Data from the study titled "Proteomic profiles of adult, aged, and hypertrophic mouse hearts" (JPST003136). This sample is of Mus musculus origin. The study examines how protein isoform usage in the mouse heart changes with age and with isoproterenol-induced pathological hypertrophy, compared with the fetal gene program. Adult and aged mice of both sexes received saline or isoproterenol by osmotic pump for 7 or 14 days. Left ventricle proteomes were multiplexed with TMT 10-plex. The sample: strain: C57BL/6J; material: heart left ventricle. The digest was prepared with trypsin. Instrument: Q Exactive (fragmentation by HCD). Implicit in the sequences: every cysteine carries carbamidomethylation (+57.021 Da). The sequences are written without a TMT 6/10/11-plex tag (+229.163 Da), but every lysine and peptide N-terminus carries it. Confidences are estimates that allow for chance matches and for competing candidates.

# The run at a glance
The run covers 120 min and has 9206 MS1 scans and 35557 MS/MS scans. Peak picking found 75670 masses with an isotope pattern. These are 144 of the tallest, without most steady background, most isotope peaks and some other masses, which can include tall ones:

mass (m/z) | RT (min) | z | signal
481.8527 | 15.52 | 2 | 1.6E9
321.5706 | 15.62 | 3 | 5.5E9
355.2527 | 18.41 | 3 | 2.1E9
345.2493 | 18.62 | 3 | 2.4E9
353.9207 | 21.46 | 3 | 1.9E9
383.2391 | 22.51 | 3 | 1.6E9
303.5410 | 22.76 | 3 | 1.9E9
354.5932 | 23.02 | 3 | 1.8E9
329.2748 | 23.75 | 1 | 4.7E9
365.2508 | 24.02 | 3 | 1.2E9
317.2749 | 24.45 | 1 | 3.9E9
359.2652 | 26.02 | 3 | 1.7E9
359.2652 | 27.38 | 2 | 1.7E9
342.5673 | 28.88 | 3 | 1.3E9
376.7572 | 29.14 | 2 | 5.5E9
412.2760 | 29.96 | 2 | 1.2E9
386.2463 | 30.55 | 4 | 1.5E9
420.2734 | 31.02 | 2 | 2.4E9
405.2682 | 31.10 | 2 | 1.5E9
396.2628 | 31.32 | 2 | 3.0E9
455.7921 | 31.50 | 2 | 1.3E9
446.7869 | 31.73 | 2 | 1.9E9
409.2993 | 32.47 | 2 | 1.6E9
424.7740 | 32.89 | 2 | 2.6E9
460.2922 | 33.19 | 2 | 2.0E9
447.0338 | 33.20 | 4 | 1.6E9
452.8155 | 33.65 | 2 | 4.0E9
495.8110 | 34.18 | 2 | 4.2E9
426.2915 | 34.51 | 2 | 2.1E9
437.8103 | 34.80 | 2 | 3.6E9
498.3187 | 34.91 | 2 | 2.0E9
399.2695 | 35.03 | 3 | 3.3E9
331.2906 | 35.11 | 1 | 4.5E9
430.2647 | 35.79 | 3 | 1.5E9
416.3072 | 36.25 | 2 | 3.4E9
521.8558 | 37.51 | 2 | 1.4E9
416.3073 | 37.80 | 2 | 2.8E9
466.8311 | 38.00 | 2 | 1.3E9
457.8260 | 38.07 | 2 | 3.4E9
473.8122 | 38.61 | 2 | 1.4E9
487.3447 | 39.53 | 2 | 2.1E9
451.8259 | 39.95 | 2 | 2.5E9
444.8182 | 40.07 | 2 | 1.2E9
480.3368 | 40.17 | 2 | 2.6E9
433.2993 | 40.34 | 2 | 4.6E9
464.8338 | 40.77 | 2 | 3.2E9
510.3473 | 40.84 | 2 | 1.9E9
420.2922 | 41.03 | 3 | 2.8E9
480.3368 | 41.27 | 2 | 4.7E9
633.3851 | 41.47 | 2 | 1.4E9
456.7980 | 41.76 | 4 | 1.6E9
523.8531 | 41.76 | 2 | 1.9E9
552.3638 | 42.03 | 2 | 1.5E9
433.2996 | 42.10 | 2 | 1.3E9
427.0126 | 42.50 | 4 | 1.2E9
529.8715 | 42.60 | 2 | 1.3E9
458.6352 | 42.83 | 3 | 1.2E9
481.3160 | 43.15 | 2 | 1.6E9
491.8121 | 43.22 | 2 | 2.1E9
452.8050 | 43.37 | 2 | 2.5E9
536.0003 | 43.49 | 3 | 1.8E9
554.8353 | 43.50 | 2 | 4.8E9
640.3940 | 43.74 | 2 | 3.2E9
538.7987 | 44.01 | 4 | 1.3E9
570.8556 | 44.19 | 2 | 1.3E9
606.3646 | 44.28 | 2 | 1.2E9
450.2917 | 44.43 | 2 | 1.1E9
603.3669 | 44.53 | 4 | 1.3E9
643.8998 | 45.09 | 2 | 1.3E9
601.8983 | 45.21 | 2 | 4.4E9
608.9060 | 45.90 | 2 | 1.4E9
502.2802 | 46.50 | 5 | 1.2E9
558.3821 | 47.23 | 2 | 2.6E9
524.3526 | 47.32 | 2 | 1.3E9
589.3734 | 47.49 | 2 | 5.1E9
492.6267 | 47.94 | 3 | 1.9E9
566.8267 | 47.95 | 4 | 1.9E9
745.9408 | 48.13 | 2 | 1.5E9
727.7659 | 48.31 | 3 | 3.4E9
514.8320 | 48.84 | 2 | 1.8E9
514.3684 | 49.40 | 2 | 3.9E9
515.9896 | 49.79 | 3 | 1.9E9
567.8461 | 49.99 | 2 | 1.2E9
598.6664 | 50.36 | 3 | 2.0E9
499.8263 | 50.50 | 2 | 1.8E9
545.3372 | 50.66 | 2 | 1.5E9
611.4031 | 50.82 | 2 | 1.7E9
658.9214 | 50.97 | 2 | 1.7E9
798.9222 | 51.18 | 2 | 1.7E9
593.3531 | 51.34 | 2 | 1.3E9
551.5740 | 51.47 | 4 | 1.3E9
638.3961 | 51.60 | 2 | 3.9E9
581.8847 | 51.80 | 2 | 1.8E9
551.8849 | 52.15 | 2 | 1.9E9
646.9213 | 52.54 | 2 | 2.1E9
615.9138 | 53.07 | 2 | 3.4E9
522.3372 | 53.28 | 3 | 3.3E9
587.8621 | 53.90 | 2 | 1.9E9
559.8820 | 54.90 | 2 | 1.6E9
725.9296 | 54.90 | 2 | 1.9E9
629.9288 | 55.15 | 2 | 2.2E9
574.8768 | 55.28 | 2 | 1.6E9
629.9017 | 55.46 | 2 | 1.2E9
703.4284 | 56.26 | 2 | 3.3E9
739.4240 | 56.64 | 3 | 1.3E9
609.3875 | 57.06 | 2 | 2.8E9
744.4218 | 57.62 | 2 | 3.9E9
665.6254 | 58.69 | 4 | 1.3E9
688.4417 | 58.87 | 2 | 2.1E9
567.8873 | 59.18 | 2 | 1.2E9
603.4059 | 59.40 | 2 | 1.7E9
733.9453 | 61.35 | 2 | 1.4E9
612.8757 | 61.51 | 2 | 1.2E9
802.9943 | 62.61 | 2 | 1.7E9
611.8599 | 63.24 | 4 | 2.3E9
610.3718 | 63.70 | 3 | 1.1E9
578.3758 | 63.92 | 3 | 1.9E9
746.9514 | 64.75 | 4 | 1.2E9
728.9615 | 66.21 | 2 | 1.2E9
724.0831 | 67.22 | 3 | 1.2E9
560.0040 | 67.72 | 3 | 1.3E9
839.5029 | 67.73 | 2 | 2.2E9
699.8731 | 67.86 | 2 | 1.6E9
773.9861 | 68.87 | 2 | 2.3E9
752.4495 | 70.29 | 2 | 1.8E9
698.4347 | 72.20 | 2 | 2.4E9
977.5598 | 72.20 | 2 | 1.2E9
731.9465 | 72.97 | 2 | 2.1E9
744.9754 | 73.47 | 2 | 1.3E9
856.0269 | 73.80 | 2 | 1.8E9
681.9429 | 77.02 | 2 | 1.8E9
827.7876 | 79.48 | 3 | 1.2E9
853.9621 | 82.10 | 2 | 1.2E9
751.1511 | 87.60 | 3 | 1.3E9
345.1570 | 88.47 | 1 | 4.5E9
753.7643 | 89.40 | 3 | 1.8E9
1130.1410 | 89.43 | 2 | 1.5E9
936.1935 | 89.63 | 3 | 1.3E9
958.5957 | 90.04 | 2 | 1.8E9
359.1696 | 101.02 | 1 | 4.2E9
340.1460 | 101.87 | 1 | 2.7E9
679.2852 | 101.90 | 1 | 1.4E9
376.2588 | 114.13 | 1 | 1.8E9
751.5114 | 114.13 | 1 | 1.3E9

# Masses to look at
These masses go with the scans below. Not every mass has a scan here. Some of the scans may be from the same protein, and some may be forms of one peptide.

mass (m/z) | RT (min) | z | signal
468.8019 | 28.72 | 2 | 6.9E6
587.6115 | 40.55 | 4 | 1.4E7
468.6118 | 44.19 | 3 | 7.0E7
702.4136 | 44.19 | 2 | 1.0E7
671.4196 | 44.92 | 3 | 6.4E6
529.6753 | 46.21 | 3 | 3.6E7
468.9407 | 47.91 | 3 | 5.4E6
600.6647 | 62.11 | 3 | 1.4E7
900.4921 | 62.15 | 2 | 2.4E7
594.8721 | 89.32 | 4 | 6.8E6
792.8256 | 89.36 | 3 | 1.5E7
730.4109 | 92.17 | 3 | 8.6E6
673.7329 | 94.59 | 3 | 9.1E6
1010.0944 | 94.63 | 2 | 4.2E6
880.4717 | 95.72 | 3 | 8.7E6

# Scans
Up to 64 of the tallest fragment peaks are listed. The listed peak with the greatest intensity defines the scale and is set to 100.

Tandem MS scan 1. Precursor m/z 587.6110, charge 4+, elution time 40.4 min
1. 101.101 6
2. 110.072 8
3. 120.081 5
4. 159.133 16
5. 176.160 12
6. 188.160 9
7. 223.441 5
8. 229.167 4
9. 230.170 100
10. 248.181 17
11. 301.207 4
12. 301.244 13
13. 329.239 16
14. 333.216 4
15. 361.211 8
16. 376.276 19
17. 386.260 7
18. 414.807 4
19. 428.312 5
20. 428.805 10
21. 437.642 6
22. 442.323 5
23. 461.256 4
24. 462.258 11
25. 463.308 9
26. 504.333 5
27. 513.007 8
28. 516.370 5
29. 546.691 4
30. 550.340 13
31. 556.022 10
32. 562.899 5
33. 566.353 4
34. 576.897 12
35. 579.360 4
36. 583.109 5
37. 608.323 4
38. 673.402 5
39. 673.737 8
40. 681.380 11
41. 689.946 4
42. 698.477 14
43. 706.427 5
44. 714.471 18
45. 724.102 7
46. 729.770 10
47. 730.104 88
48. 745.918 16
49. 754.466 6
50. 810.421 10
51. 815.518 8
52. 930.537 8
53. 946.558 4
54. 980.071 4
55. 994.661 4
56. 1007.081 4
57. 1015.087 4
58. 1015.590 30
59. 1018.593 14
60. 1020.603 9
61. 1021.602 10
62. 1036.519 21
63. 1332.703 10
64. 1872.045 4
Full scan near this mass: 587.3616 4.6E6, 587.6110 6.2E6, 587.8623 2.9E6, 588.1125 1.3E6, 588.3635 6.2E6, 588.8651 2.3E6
Best match: VLGKPKPEEMSSK isolated at M+1 (prob. 0.99)
Source protein: Myosin light chain 4 (Myl4, P09541)
Marked peaks: whole tag = 230.170, a1 = 301.244, b1 = 329.239, y1 = 376.276, b4 2+ = 428.805, b6 3+ = 437.642, b2 = 442.323, y2 = 463.308, b8 3+ = 513.007, y3 = 550.340, b9 3+ = 556.022, precursor-NH3 4+ = 583.109, y12 3+ = 673.402, y12 3+ isotope = 673.737, y4 = 681.380, y9 2+ = 745.918, y5 = 810.421, y7 = 1036.519

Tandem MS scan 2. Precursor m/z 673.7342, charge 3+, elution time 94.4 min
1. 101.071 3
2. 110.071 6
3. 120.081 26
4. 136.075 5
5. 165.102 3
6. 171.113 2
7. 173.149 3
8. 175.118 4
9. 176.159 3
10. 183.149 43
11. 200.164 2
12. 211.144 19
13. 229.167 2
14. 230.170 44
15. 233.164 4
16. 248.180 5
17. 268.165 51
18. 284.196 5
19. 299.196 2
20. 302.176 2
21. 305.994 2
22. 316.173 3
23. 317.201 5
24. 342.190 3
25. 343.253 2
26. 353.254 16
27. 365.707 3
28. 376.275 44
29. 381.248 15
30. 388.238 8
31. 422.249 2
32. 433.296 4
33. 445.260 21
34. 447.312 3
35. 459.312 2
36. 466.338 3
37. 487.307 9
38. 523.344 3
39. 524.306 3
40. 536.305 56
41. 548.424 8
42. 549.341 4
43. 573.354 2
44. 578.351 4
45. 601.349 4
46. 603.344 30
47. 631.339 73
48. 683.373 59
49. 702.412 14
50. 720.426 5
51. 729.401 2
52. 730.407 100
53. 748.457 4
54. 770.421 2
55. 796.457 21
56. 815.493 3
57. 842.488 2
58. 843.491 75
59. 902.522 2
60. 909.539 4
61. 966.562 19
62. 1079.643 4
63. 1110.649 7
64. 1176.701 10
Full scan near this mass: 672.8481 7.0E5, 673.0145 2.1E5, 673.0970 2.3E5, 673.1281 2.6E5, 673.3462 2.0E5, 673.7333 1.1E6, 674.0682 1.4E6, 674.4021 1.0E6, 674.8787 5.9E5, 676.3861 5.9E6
Best match: SAGWVIPIGLLFCK (prob. 0.99)
Source protein: Serotransferrin (Tf, Q921I1)
Marked peaks: imm(F) = 120.081, IG internal = 171.113, IP-CO internal = 183.149, IP internal = 211.144, whole tag = 230.170, PIG internal = 268.165, IGL internal = 284.196, b1 = 317.201, y3 2+ = 342.190, y1 = 376.275, IPIG internal = 381.248, b2 = 388.238, b3 = 445.260, y2 = 536.305, a4 = 603.344, b4 = 631.339, y3 = 683.373, a5 = 702.412, b5 = 730.407, y4 = 796.457, a6 = 815.493, b6 = 843.491, y5 = 909.539, y6 = 966.562, y7 = 1079.643, b9 = 1110.649, y8 = 1176.701

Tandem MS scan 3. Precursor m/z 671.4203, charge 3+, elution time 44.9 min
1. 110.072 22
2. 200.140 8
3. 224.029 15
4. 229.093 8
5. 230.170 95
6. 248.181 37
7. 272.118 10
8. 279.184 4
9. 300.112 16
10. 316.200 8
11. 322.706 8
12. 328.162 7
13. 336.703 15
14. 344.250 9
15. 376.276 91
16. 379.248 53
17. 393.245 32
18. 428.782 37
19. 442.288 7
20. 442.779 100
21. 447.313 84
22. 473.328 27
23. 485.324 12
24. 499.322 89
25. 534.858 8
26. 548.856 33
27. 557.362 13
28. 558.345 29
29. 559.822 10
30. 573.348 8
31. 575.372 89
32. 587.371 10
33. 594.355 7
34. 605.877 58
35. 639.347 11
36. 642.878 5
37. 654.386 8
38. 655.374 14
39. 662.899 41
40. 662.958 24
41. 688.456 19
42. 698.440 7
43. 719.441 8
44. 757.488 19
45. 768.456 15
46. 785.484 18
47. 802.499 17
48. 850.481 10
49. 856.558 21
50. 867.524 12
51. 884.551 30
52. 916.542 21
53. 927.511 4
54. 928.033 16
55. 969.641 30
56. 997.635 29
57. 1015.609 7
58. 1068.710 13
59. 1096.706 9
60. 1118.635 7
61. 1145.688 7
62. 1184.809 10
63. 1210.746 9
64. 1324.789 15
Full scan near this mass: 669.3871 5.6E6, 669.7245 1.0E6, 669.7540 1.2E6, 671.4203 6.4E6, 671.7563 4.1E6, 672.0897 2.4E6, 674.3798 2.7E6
Best match: RTGQIVLVNNIQAK (prob. 0.99)
Source protein: Dehydrogenase/reductase SDR family member 7C (Dhrs7c, Q8CHS7)
Marked peaks: NN internal = 229.093, whole tag = 230.170, VNN internal = 328.162, b4 2+ = 336.703, y1 = 376.276, b5 2+ = 393.245, b6 2+ = 442.779, y2 = 447.313, b7 2+ = 499.322, b8 2+ = 548.856, y3-H2O = 557.362, y3-NH3 = 558.345, y3 = 575.372, b9 2+ = 605.877, b4-H2O = 654.386, b4-NH3 = 655.374, b10 2+ = 662.899, y4 = 688.456, b11 2+ = 719.441, a5 = 757.488, b5-NH3 = 768.456, b5 = 785.484, y5 = 802.499, a6 = 856.558, b6-NH3 = 867.524, b6 = 884.551, y6 = 916.542, a7 = 969.641, b7 = 997.635, y7 = 1015.609, a8 = 1068.710, b8 = 1096.706, b9 = 1210.746, b10 = 1324.789

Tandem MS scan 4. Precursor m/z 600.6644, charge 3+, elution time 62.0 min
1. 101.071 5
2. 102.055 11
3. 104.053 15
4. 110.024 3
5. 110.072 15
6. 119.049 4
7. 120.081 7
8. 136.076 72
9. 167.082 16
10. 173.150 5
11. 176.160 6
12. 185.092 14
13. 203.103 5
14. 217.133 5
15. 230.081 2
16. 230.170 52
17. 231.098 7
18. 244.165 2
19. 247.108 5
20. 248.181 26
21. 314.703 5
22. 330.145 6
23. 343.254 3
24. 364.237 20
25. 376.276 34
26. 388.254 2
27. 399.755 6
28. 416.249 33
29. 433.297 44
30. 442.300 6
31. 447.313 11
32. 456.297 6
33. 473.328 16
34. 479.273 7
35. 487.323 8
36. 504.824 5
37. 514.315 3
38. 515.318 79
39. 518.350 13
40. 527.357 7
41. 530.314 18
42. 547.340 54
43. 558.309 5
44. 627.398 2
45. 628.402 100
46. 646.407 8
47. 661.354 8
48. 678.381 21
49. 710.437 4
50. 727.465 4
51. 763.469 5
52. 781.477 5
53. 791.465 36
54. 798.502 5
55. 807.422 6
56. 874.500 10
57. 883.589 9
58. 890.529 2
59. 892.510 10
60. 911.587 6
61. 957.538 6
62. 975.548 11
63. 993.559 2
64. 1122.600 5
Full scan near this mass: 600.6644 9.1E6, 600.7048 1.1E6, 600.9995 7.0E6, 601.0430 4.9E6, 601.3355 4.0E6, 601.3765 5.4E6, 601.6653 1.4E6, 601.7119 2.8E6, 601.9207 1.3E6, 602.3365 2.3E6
Best match: WVIYTTEMNGK (prob. 0.99)
Source protein: NADH dehydrogenase [ubiquinone] 1 alpha subcomplex subunit 12 (Ndufa12, Q7TMF3)
Marked peaks: imm(E) = 102.055, imm(M) = 104.053, imm(Y) = 136.076, TT-H2O internal = 185.092, TT internal = 203.103, whole tag = 230.170, TE internal = 231.098, y1 = 376.276, a1 = 388.254, b1 = 416.249, y2 = 433.297, a2 = 487.323, b2 = 515.318, y3-NH3 = 530.314, y3 = 547.340, b3 = 628.402, y4-NH3 = 661.354, y4 = 678.381, a4 = 763.469, b4 = 791.465, y5 = 807.422, b5-H2O = 874.500, b5 = 892.510, b6-H2O = 975.548, b6 = 993.559, b7 = 1122.600

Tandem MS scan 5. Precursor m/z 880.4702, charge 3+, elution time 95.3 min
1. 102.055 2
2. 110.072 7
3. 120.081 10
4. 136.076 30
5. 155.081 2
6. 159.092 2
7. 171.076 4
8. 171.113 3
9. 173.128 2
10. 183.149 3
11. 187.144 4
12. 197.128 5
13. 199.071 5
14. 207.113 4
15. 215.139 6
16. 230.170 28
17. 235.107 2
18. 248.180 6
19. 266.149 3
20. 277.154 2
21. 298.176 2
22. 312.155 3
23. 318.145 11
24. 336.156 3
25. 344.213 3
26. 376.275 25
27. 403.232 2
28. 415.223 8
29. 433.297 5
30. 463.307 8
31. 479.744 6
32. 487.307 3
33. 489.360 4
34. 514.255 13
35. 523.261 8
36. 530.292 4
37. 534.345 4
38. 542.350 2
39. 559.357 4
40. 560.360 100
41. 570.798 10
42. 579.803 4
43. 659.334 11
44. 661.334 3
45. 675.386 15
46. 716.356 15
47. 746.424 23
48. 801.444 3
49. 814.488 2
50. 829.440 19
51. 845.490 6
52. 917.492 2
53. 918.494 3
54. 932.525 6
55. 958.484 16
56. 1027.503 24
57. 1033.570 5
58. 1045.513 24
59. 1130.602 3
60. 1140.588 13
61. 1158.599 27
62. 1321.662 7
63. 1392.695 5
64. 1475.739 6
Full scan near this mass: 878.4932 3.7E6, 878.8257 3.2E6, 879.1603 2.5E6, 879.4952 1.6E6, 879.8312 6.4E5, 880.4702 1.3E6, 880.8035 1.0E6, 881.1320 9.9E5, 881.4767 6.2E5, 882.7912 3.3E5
Best match: NWEGLESLYATLTSVADPSK (prob. 0.99)
Source protein: Dehydrogenase/reductase SDR family member 7C (Dhrs7c, Q8CHS7)
Marked peaks: imm(E) = 102.055, imm(Y) = 136.076, imm(W) = 159.092, GL internal = 171.113, TL-CO internal = 187.144, TL-H2O internal = 197.128, YA-CO internal = 207.113, TL internal = 215.139, whole tag = 230.170, YA internal = 235.107, LY internal = 277.154, YAT-H2O internal = 318.145, YAT internal = 336.156, b1 = 344.213, y1 = 376.275, y2 = 463.307, b2 = 530.292, y3-H2O = 542.350, y3 = 560.360, b3 = 659.334, y4 = 675.386, b4 = 716.356, y5 = 746.424, a5 = 801.444, b5 = 829.440, y6 = 845.490, y7 = 932.525, b6 = 958.484, b7-H2O = 1027.503, y8 = 1033.570, b7 = 1045.513, a8 = 1130.602, b8-H2O = 1140.588, b8 = 1158.599, b9 = 1321.662, b10 = 1392.695, b11-H2O = 1475.739

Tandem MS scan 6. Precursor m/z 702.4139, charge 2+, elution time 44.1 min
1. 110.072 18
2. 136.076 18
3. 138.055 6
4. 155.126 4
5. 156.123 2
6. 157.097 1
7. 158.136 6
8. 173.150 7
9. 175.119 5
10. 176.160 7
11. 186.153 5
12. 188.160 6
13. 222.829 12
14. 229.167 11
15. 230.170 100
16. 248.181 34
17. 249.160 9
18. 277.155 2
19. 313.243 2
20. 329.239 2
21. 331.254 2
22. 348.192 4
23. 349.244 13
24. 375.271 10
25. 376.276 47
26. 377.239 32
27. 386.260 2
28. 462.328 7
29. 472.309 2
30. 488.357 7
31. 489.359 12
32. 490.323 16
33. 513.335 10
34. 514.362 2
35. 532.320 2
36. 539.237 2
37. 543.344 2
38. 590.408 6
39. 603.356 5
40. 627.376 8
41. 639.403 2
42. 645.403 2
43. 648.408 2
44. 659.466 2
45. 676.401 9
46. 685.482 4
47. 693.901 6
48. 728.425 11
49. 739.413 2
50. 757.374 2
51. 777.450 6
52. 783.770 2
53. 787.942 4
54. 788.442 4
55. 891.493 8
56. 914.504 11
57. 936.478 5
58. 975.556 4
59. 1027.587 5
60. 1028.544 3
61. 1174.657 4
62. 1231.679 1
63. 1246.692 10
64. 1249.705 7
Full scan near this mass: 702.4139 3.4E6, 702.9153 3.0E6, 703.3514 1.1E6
Best match: FIWTNHK (prob. 0.99)
Source protein: NADH dehydrogenase [ubiquinone] 1 alpha subcomplex subunit 12 (Ndufa12, Q7TMF3)
Marked peaks: imm(H) = 110.072, whole tag = 230.170, a1 = 349.244, y1 = 376.276, b1 = 377.239, a2 = 462.328, b2-H2O = 472.309, b2 = 490.323, y2 = 513.335, WTNH internal = 539.237, y3 = 627.376, a3 = 648.408, b3 = 676.401, precursor-NH3 2+ = 693.901, y4 = 728.425, b4 = 777.450, b5 = 891.493, y5 = 914.504, y6 = 1027.587, b6 = 1028.544

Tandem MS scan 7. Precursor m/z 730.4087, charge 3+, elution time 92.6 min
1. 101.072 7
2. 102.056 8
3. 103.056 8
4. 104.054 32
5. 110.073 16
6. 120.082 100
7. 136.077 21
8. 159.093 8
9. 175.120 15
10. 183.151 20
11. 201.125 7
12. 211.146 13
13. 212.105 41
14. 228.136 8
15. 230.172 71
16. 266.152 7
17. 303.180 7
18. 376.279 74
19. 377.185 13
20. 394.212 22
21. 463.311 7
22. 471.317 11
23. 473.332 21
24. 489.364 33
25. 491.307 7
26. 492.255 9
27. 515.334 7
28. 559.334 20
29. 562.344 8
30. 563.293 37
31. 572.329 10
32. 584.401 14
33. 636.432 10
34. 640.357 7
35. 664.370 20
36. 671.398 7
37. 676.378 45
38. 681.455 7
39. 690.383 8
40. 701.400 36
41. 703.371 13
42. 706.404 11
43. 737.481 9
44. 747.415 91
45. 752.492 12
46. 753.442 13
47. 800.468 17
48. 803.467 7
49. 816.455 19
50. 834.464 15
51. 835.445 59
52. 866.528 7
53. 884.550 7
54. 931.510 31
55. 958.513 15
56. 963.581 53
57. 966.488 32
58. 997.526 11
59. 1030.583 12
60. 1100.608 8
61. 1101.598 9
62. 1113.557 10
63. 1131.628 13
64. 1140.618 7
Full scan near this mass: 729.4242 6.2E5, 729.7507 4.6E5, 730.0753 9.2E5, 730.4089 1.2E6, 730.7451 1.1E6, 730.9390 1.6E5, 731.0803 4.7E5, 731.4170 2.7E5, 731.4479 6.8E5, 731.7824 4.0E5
Best match: TLDFEMFLPILQHISR (prob. 0.98)
Source protein: Myosin light chain 4 (Myl4, P09541)
Marked peaks: imm(Q) = 101.072, imm(E) = 102.056, imm(M) = 104.054, imm(H) = 110.073, imm(F) = 120.082, y1 = 175.120, whole tag = 230.172, b3 = 559.334, y5 = 640.357, b4 = 706.404, y6 = 753.442, b5 = 835.445, y7 = 866.528, y8 = 963.581, b6 = 966.488, b7 = 1113.557
Likely also present: MMAIAPNVTVMVGELVGAR, 3+, precursor 730.07. Ions: y3 = 303.180, b2 = 492.255, y5 = 515.334, b3 = 563.293, b4 = 676.378, y7 = 701.400, b5 = 747.415, y8 = 800.468, y9 = 931.510, b7 = 958.513, y10 = 1030.583, y11 = 1131.628

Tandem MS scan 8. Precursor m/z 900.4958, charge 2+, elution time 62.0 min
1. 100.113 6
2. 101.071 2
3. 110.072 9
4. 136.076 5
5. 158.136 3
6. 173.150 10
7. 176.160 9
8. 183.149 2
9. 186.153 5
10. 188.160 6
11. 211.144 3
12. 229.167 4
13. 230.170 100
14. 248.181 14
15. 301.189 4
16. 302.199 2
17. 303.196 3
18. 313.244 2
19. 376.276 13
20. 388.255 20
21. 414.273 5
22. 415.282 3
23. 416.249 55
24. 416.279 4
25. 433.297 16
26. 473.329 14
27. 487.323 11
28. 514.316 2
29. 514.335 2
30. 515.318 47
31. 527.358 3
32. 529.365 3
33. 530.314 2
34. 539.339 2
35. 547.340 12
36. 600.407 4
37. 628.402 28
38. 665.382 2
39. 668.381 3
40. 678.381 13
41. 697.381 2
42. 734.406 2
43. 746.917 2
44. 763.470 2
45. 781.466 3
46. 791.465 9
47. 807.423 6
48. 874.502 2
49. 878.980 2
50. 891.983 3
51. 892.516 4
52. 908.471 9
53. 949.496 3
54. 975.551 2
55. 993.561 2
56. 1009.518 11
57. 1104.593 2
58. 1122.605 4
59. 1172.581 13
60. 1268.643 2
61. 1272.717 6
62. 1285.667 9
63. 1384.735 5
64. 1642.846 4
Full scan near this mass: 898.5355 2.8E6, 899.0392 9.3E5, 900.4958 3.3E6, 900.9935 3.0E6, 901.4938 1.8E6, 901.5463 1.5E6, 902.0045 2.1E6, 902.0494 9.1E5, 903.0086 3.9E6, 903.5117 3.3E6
The same neutral mass as scan 4, in a different charge state and at about the same time. Shared peaks include scan 4's b5, b6, b7, y1, y2, y3, y4 and y5.
Best match: WVIYTTEMNGK (prob. 0.99)
Source protein: NADH dehydrogenase [ubiquinone] 1 alpha subcomplex subunit 12 (Ndufa12, Q7TMF3)
Marked peaks: imm(Y) = 136.076, whole tag = 230.170, y1 = 376.276, a1 = 388.255, b1 = 416.249, y2 = 433.297, a2 = 487.323, b2 = 515.318, y3-NH3 = 530.314, y3 = 547.340, a3 = 600.407, b3 = 628.402, y4 = 678.381, a4 = 763.470, b4 = 791.465, y5 = 807.423, b5-H2O = 874.502, precursor-NH3 2+ = 891.983, b5 = 892.516, y6 = 908.471, b6-H2O = 975.551, b6 = 993.561, y7 = 1009.518, b7-H2O = 1104.593, b7 = 1122.605, y8 = 1172.581, y9-NH3 = 1268.643, y9 = 1285.667, y10 = 1384.735

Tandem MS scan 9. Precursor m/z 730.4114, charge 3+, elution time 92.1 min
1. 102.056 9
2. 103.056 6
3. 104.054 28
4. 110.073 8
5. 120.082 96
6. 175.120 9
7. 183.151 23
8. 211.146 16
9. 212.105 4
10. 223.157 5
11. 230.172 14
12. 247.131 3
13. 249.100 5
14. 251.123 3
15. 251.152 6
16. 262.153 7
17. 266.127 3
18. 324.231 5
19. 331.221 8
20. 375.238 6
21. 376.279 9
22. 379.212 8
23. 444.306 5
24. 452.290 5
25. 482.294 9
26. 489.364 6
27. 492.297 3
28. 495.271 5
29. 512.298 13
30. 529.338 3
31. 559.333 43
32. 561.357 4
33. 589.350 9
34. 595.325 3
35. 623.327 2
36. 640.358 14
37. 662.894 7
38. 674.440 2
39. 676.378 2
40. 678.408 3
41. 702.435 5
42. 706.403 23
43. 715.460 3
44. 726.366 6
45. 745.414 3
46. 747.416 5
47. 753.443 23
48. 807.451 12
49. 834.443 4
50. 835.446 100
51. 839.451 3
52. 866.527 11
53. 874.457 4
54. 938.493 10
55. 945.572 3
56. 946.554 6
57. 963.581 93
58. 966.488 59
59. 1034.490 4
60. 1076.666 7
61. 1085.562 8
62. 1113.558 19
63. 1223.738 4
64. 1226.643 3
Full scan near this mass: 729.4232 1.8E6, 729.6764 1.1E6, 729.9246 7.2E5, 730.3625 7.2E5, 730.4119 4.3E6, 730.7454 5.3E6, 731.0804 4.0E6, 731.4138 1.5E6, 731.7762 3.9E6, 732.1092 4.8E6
Same precursor as scan 7. Shared peaks include scan 7's b5, b6, b7, y1, y5, y6, y7 and y8.
Best match: TLDFEMFLPILQHISR (prob. 0.90)
Source protein: Myosin light chain 4 (Myl4, P09541)
Marked peaks: imm(E) = 102.056, imm(M) = 104.054, imm(H) = 110.073, imm(F) = 120.082, y1 = 175.120, LP-CO internal = 183.151, LP internal = 211.146, HI-CO internal = 223.157, whole tag = 230.172, HI internal = 251.152, y2 = 262.153, QH internal = 266.127, LPI internal = 324.231, b1 = 331.221, y3 = 375.238, LQH internal = 379.212, b2 = 444.306, PILQ internal = 452.290, y8 2+ = 482.294, ILQH internal = 492.297, y4-NH3 = 495.271, y4 = 512.298, b3 = 559.333, PILQH internal = 589.350, y5-NH3 = 623.327, y5 = 640.358, a4 = 678.408, PILQHI internal = 702.435, b4 = 706.403, y6 = 753.443, a5 = 807.451, b5 = 835.446, y7 = 866.527, a6 = 938.493, y8-H2O = 945.572, y8-NH3 = 946.554, y8 = 963.581, b6 = 966.488, y9 = 1076.666, a7 = 1085.562, b7 = 1113.558, y10 = 1223.738, b8 = 1226.643

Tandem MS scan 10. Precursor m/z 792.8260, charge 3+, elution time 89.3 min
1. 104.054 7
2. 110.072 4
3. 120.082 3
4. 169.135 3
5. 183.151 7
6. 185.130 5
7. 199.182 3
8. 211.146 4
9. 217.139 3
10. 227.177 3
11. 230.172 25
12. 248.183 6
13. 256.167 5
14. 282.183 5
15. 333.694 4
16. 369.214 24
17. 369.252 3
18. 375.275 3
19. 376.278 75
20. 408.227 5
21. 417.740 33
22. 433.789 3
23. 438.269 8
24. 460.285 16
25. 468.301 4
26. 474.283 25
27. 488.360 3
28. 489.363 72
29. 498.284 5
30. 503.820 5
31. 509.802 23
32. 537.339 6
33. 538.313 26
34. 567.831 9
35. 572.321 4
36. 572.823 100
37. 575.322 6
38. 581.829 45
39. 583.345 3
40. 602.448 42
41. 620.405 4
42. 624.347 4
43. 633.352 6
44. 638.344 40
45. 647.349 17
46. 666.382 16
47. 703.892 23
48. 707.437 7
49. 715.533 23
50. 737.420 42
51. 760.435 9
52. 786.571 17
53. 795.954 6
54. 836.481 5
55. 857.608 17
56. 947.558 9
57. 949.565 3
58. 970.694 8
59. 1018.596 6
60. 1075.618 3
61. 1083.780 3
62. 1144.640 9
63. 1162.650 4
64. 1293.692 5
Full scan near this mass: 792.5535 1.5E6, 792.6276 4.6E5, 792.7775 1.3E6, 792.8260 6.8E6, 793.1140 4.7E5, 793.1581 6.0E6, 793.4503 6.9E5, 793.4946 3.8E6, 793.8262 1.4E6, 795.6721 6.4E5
Best match: AHVEAPIAGSMILAAILLK (prob. 0.90)
Source protein: NADH-ubiquinone oxidoreductase chain 4 (Mtnd4, P03911)
Marked peaks: imm(M) = 104.054, imm(H) = 110.072, PI-CO internal = 183.151, IA internal = 185.130, IL-CO internal = 199.182, PI internal = 211.146, IL internal = 227.177, whole tag = 230.172, LAA internal = 256.167, API internal = 282.183, b4 2+ = 333.694, b5 2+ = 369.214, ILAA internal = 369.252, y1 = 376.278, b6 2+ = 417.740, b2 = 438.269, b7 2+ = 474.283, y2 = 489.363, b8 2+ = 509.802, b3 = 537.339, b9 2+ = 538.313, b10-H2O 2+ = 572.823, b10 2+ = 581.829, y3 = 602.448, b11-H2O 2+ = 638.344, b11 2+ = 647.349, b4 = 666.382, b12 2+ = 703.892, y4 = 715.533, b5 = 737.420, b13 2+ = 760.435, y5 = 786.571, b14 2+ = 795.954, y6 = 857.608, b7 = 947.558, y7 = 970.694, b8 = 1018.596, b9 = 1075.618, y8 = 1083.780, b10-H2O = 1144.640, b10 = 1162.650, b11 = 1293.692

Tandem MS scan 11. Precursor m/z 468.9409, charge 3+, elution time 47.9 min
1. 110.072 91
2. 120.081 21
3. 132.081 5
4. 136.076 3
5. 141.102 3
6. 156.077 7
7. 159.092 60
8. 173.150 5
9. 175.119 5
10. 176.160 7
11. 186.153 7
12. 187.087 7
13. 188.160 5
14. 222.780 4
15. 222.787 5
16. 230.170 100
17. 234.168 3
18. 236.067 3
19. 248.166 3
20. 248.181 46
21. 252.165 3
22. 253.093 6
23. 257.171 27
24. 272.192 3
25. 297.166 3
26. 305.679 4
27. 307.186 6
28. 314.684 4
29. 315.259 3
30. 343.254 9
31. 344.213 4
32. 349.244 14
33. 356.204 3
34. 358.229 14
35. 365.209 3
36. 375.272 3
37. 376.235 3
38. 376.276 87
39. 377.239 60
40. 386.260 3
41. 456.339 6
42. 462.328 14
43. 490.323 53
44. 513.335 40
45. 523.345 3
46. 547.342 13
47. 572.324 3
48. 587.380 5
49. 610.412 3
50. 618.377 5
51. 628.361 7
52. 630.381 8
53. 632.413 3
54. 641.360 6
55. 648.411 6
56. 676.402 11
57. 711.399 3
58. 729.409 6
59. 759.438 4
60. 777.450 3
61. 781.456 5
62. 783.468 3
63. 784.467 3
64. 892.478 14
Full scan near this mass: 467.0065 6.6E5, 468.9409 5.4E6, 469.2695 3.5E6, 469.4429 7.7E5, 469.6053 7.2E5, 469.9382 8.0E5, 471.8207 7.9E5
Compared with scan 6, the neutral mass is about 0.99 Da heavier. Shared peaks include scan 6's b1, b2, b3, b4, y1 and y2. Moved by the same mass: that scan's b5 to 892.478, y3 to 628.361, y4 to 729.409.
Best match: FIWTN[Deamidated]HK (prob. 0.99)
Source protein: NADH dehydrogenase [ubiquinone] 1 alpha subcomplex subunit 12 (Ndufa12, Q7TMF3)
Marked peaks: imm(H) = 110.072, imm(F) = 120.081, imm(W) = 159.092, whole tag = 230.170, N[Deamidated]H internal = 253.093, y2 2+ = 257.171, y3 2+ = 314.684, a1 = 349.244, y4-H2O 2+ = 356.204, y4 2+ = 365.209, y1 = 376.276, b1 = 377.239, a2 = 462.328, b2 = 490.323, y2 = 513.335, y3 = 628.361, a3 = 648.411, b3 = 676.402, y4-H2O = 711.399, y4 = 729.409, b4-H2O = 759.438, b4 = 777.450, b5 = 892.478

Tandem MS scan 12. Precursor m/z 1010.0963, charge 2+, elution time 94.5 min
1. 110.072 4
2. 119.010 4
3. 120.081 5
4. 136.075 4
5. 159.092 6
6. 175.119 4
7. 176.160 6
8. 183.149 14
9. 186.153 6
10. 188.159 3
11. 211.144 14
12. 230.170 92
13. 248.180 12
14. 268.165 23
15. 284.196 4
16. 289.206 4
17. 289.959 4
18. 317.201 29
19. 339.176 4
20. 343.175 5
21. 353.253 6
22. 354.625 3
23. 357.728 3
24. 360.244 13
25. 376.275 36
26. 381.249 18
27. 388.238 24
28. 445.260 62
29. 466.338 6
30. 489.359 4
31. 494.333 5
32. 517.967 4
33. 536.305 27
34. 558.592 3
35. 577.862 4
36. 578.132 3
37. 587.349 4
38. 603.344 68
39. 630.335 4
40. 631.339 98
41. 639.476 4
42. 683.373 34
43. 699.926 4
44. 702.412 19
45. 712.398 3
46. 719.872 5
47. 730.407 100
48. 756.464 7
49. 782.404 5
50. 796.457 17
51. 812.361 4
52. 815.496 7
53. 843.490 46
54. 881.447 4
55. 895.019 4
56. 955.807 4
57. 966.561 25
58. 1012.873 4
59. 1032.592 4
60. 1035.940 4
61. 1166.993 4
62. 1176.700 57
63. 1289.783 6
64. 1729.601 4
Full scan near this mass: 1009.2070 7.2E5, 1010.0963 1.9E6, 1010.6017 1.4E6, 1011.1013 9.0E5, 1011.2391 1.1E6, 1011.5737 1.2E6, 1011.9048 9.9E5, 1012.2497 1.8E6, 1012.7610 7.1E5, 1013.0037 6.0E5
Same neutral mass as scan 2, at another charge and at about the same time. Recurring here: scan 2's b5, b6, y1, y2, y3, y4, y6 and y8.
Best match: SAGWVIPIGLLFCK (prob. 0.99)
Source protein: Serotransferrin (Tf, Q921I1)
Marked peaks: imm(F) = 120.081, imm(W) = 159.092, IP-CO internal = 183.149, IP internal = 211.144, whole tag = 230.170, PIG internal = 268.165, IGL internal = 284.196, a1 = 289.206, b1 = 317.201, GWV internal = 343.175, a2 = 360.244, y1 = 376.275, IPIG internal = 381.249, b2 = 388.238, b3 = 445.260, PIGLL internal = 494.333, y2 = 536.305, a4 = 603.344, b4 = 631.339, y3 = 683.373, a5 = 702.412, b5-H2O = 712.398, b5 = 730.407, y4 = 796.457, a6 = 815.496, b6 = 843.490, y6 = 966.561, y8 = 1176.700, y9 = 1289.783

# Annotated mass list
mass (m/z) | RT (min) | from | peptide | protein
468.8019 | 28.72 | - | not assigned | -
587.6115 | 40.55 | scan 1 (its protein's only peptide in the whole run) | VLGKPKPEEMSSK isolated at M+1 | Myl4 (rests on one peptide)
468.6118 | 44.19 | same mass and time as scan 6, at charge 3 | FIWTNHK | Ndufa12
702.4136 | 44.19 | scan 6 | FIWTNHK | Ndufa12
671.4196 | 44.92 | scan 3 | RTGQIVLVNNIQAK | Dhrs7c
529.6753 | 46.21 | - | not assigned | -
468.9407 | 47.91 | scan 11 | FIWTN[Deamidated]HK | Ndufa12
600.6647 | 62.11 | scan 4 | WVIYTTEMNGK | Ndufa12
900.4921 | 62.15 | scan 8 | WVIYTTEMNGK | Ndufa12
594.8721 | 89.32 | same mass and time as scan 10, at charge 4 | AHVEAPIAGSMILAAILLK | Mtnd4
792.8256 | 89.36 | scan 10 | AHVEAPIAGSMILAAILLK | Mtnd4
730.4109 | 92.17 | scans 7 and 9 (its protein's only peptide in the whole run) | TLDFEMFLPILQHISR | Myl4 (rests on one peptide)
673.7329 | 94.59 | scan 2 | SAGWVIPIGLLFCK | Tf
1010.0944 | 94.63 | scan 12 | SAGWVIPIGLLFCK | Tf
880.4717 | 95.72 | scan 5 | NWEGLESLYATLTSVADPSK | Dhrs7c

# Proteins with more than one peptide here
- Scans 1, 7 and 9: 2 peptides of Myosin light chain 4 (Myl4, P09541). These scans cover residues 93-121 of its 193 residues.
- Scans 3 and 5: 2 peptides of Dehydrogenase/reductase SDR family member 7C (Dhrs7c, Q8CHS7). These scans cover residues 70-89 and 169-182 of its 311 residues.
- Scans 4, 6, 8 and 11: 2 peptides of NADH dehydrogenase [ubiquinone] 1 alpha subcomplex subunit 12 (Ndufa12, Q7TMF3). These scans cover residues 61-71 and 108-114 of its 145 residues.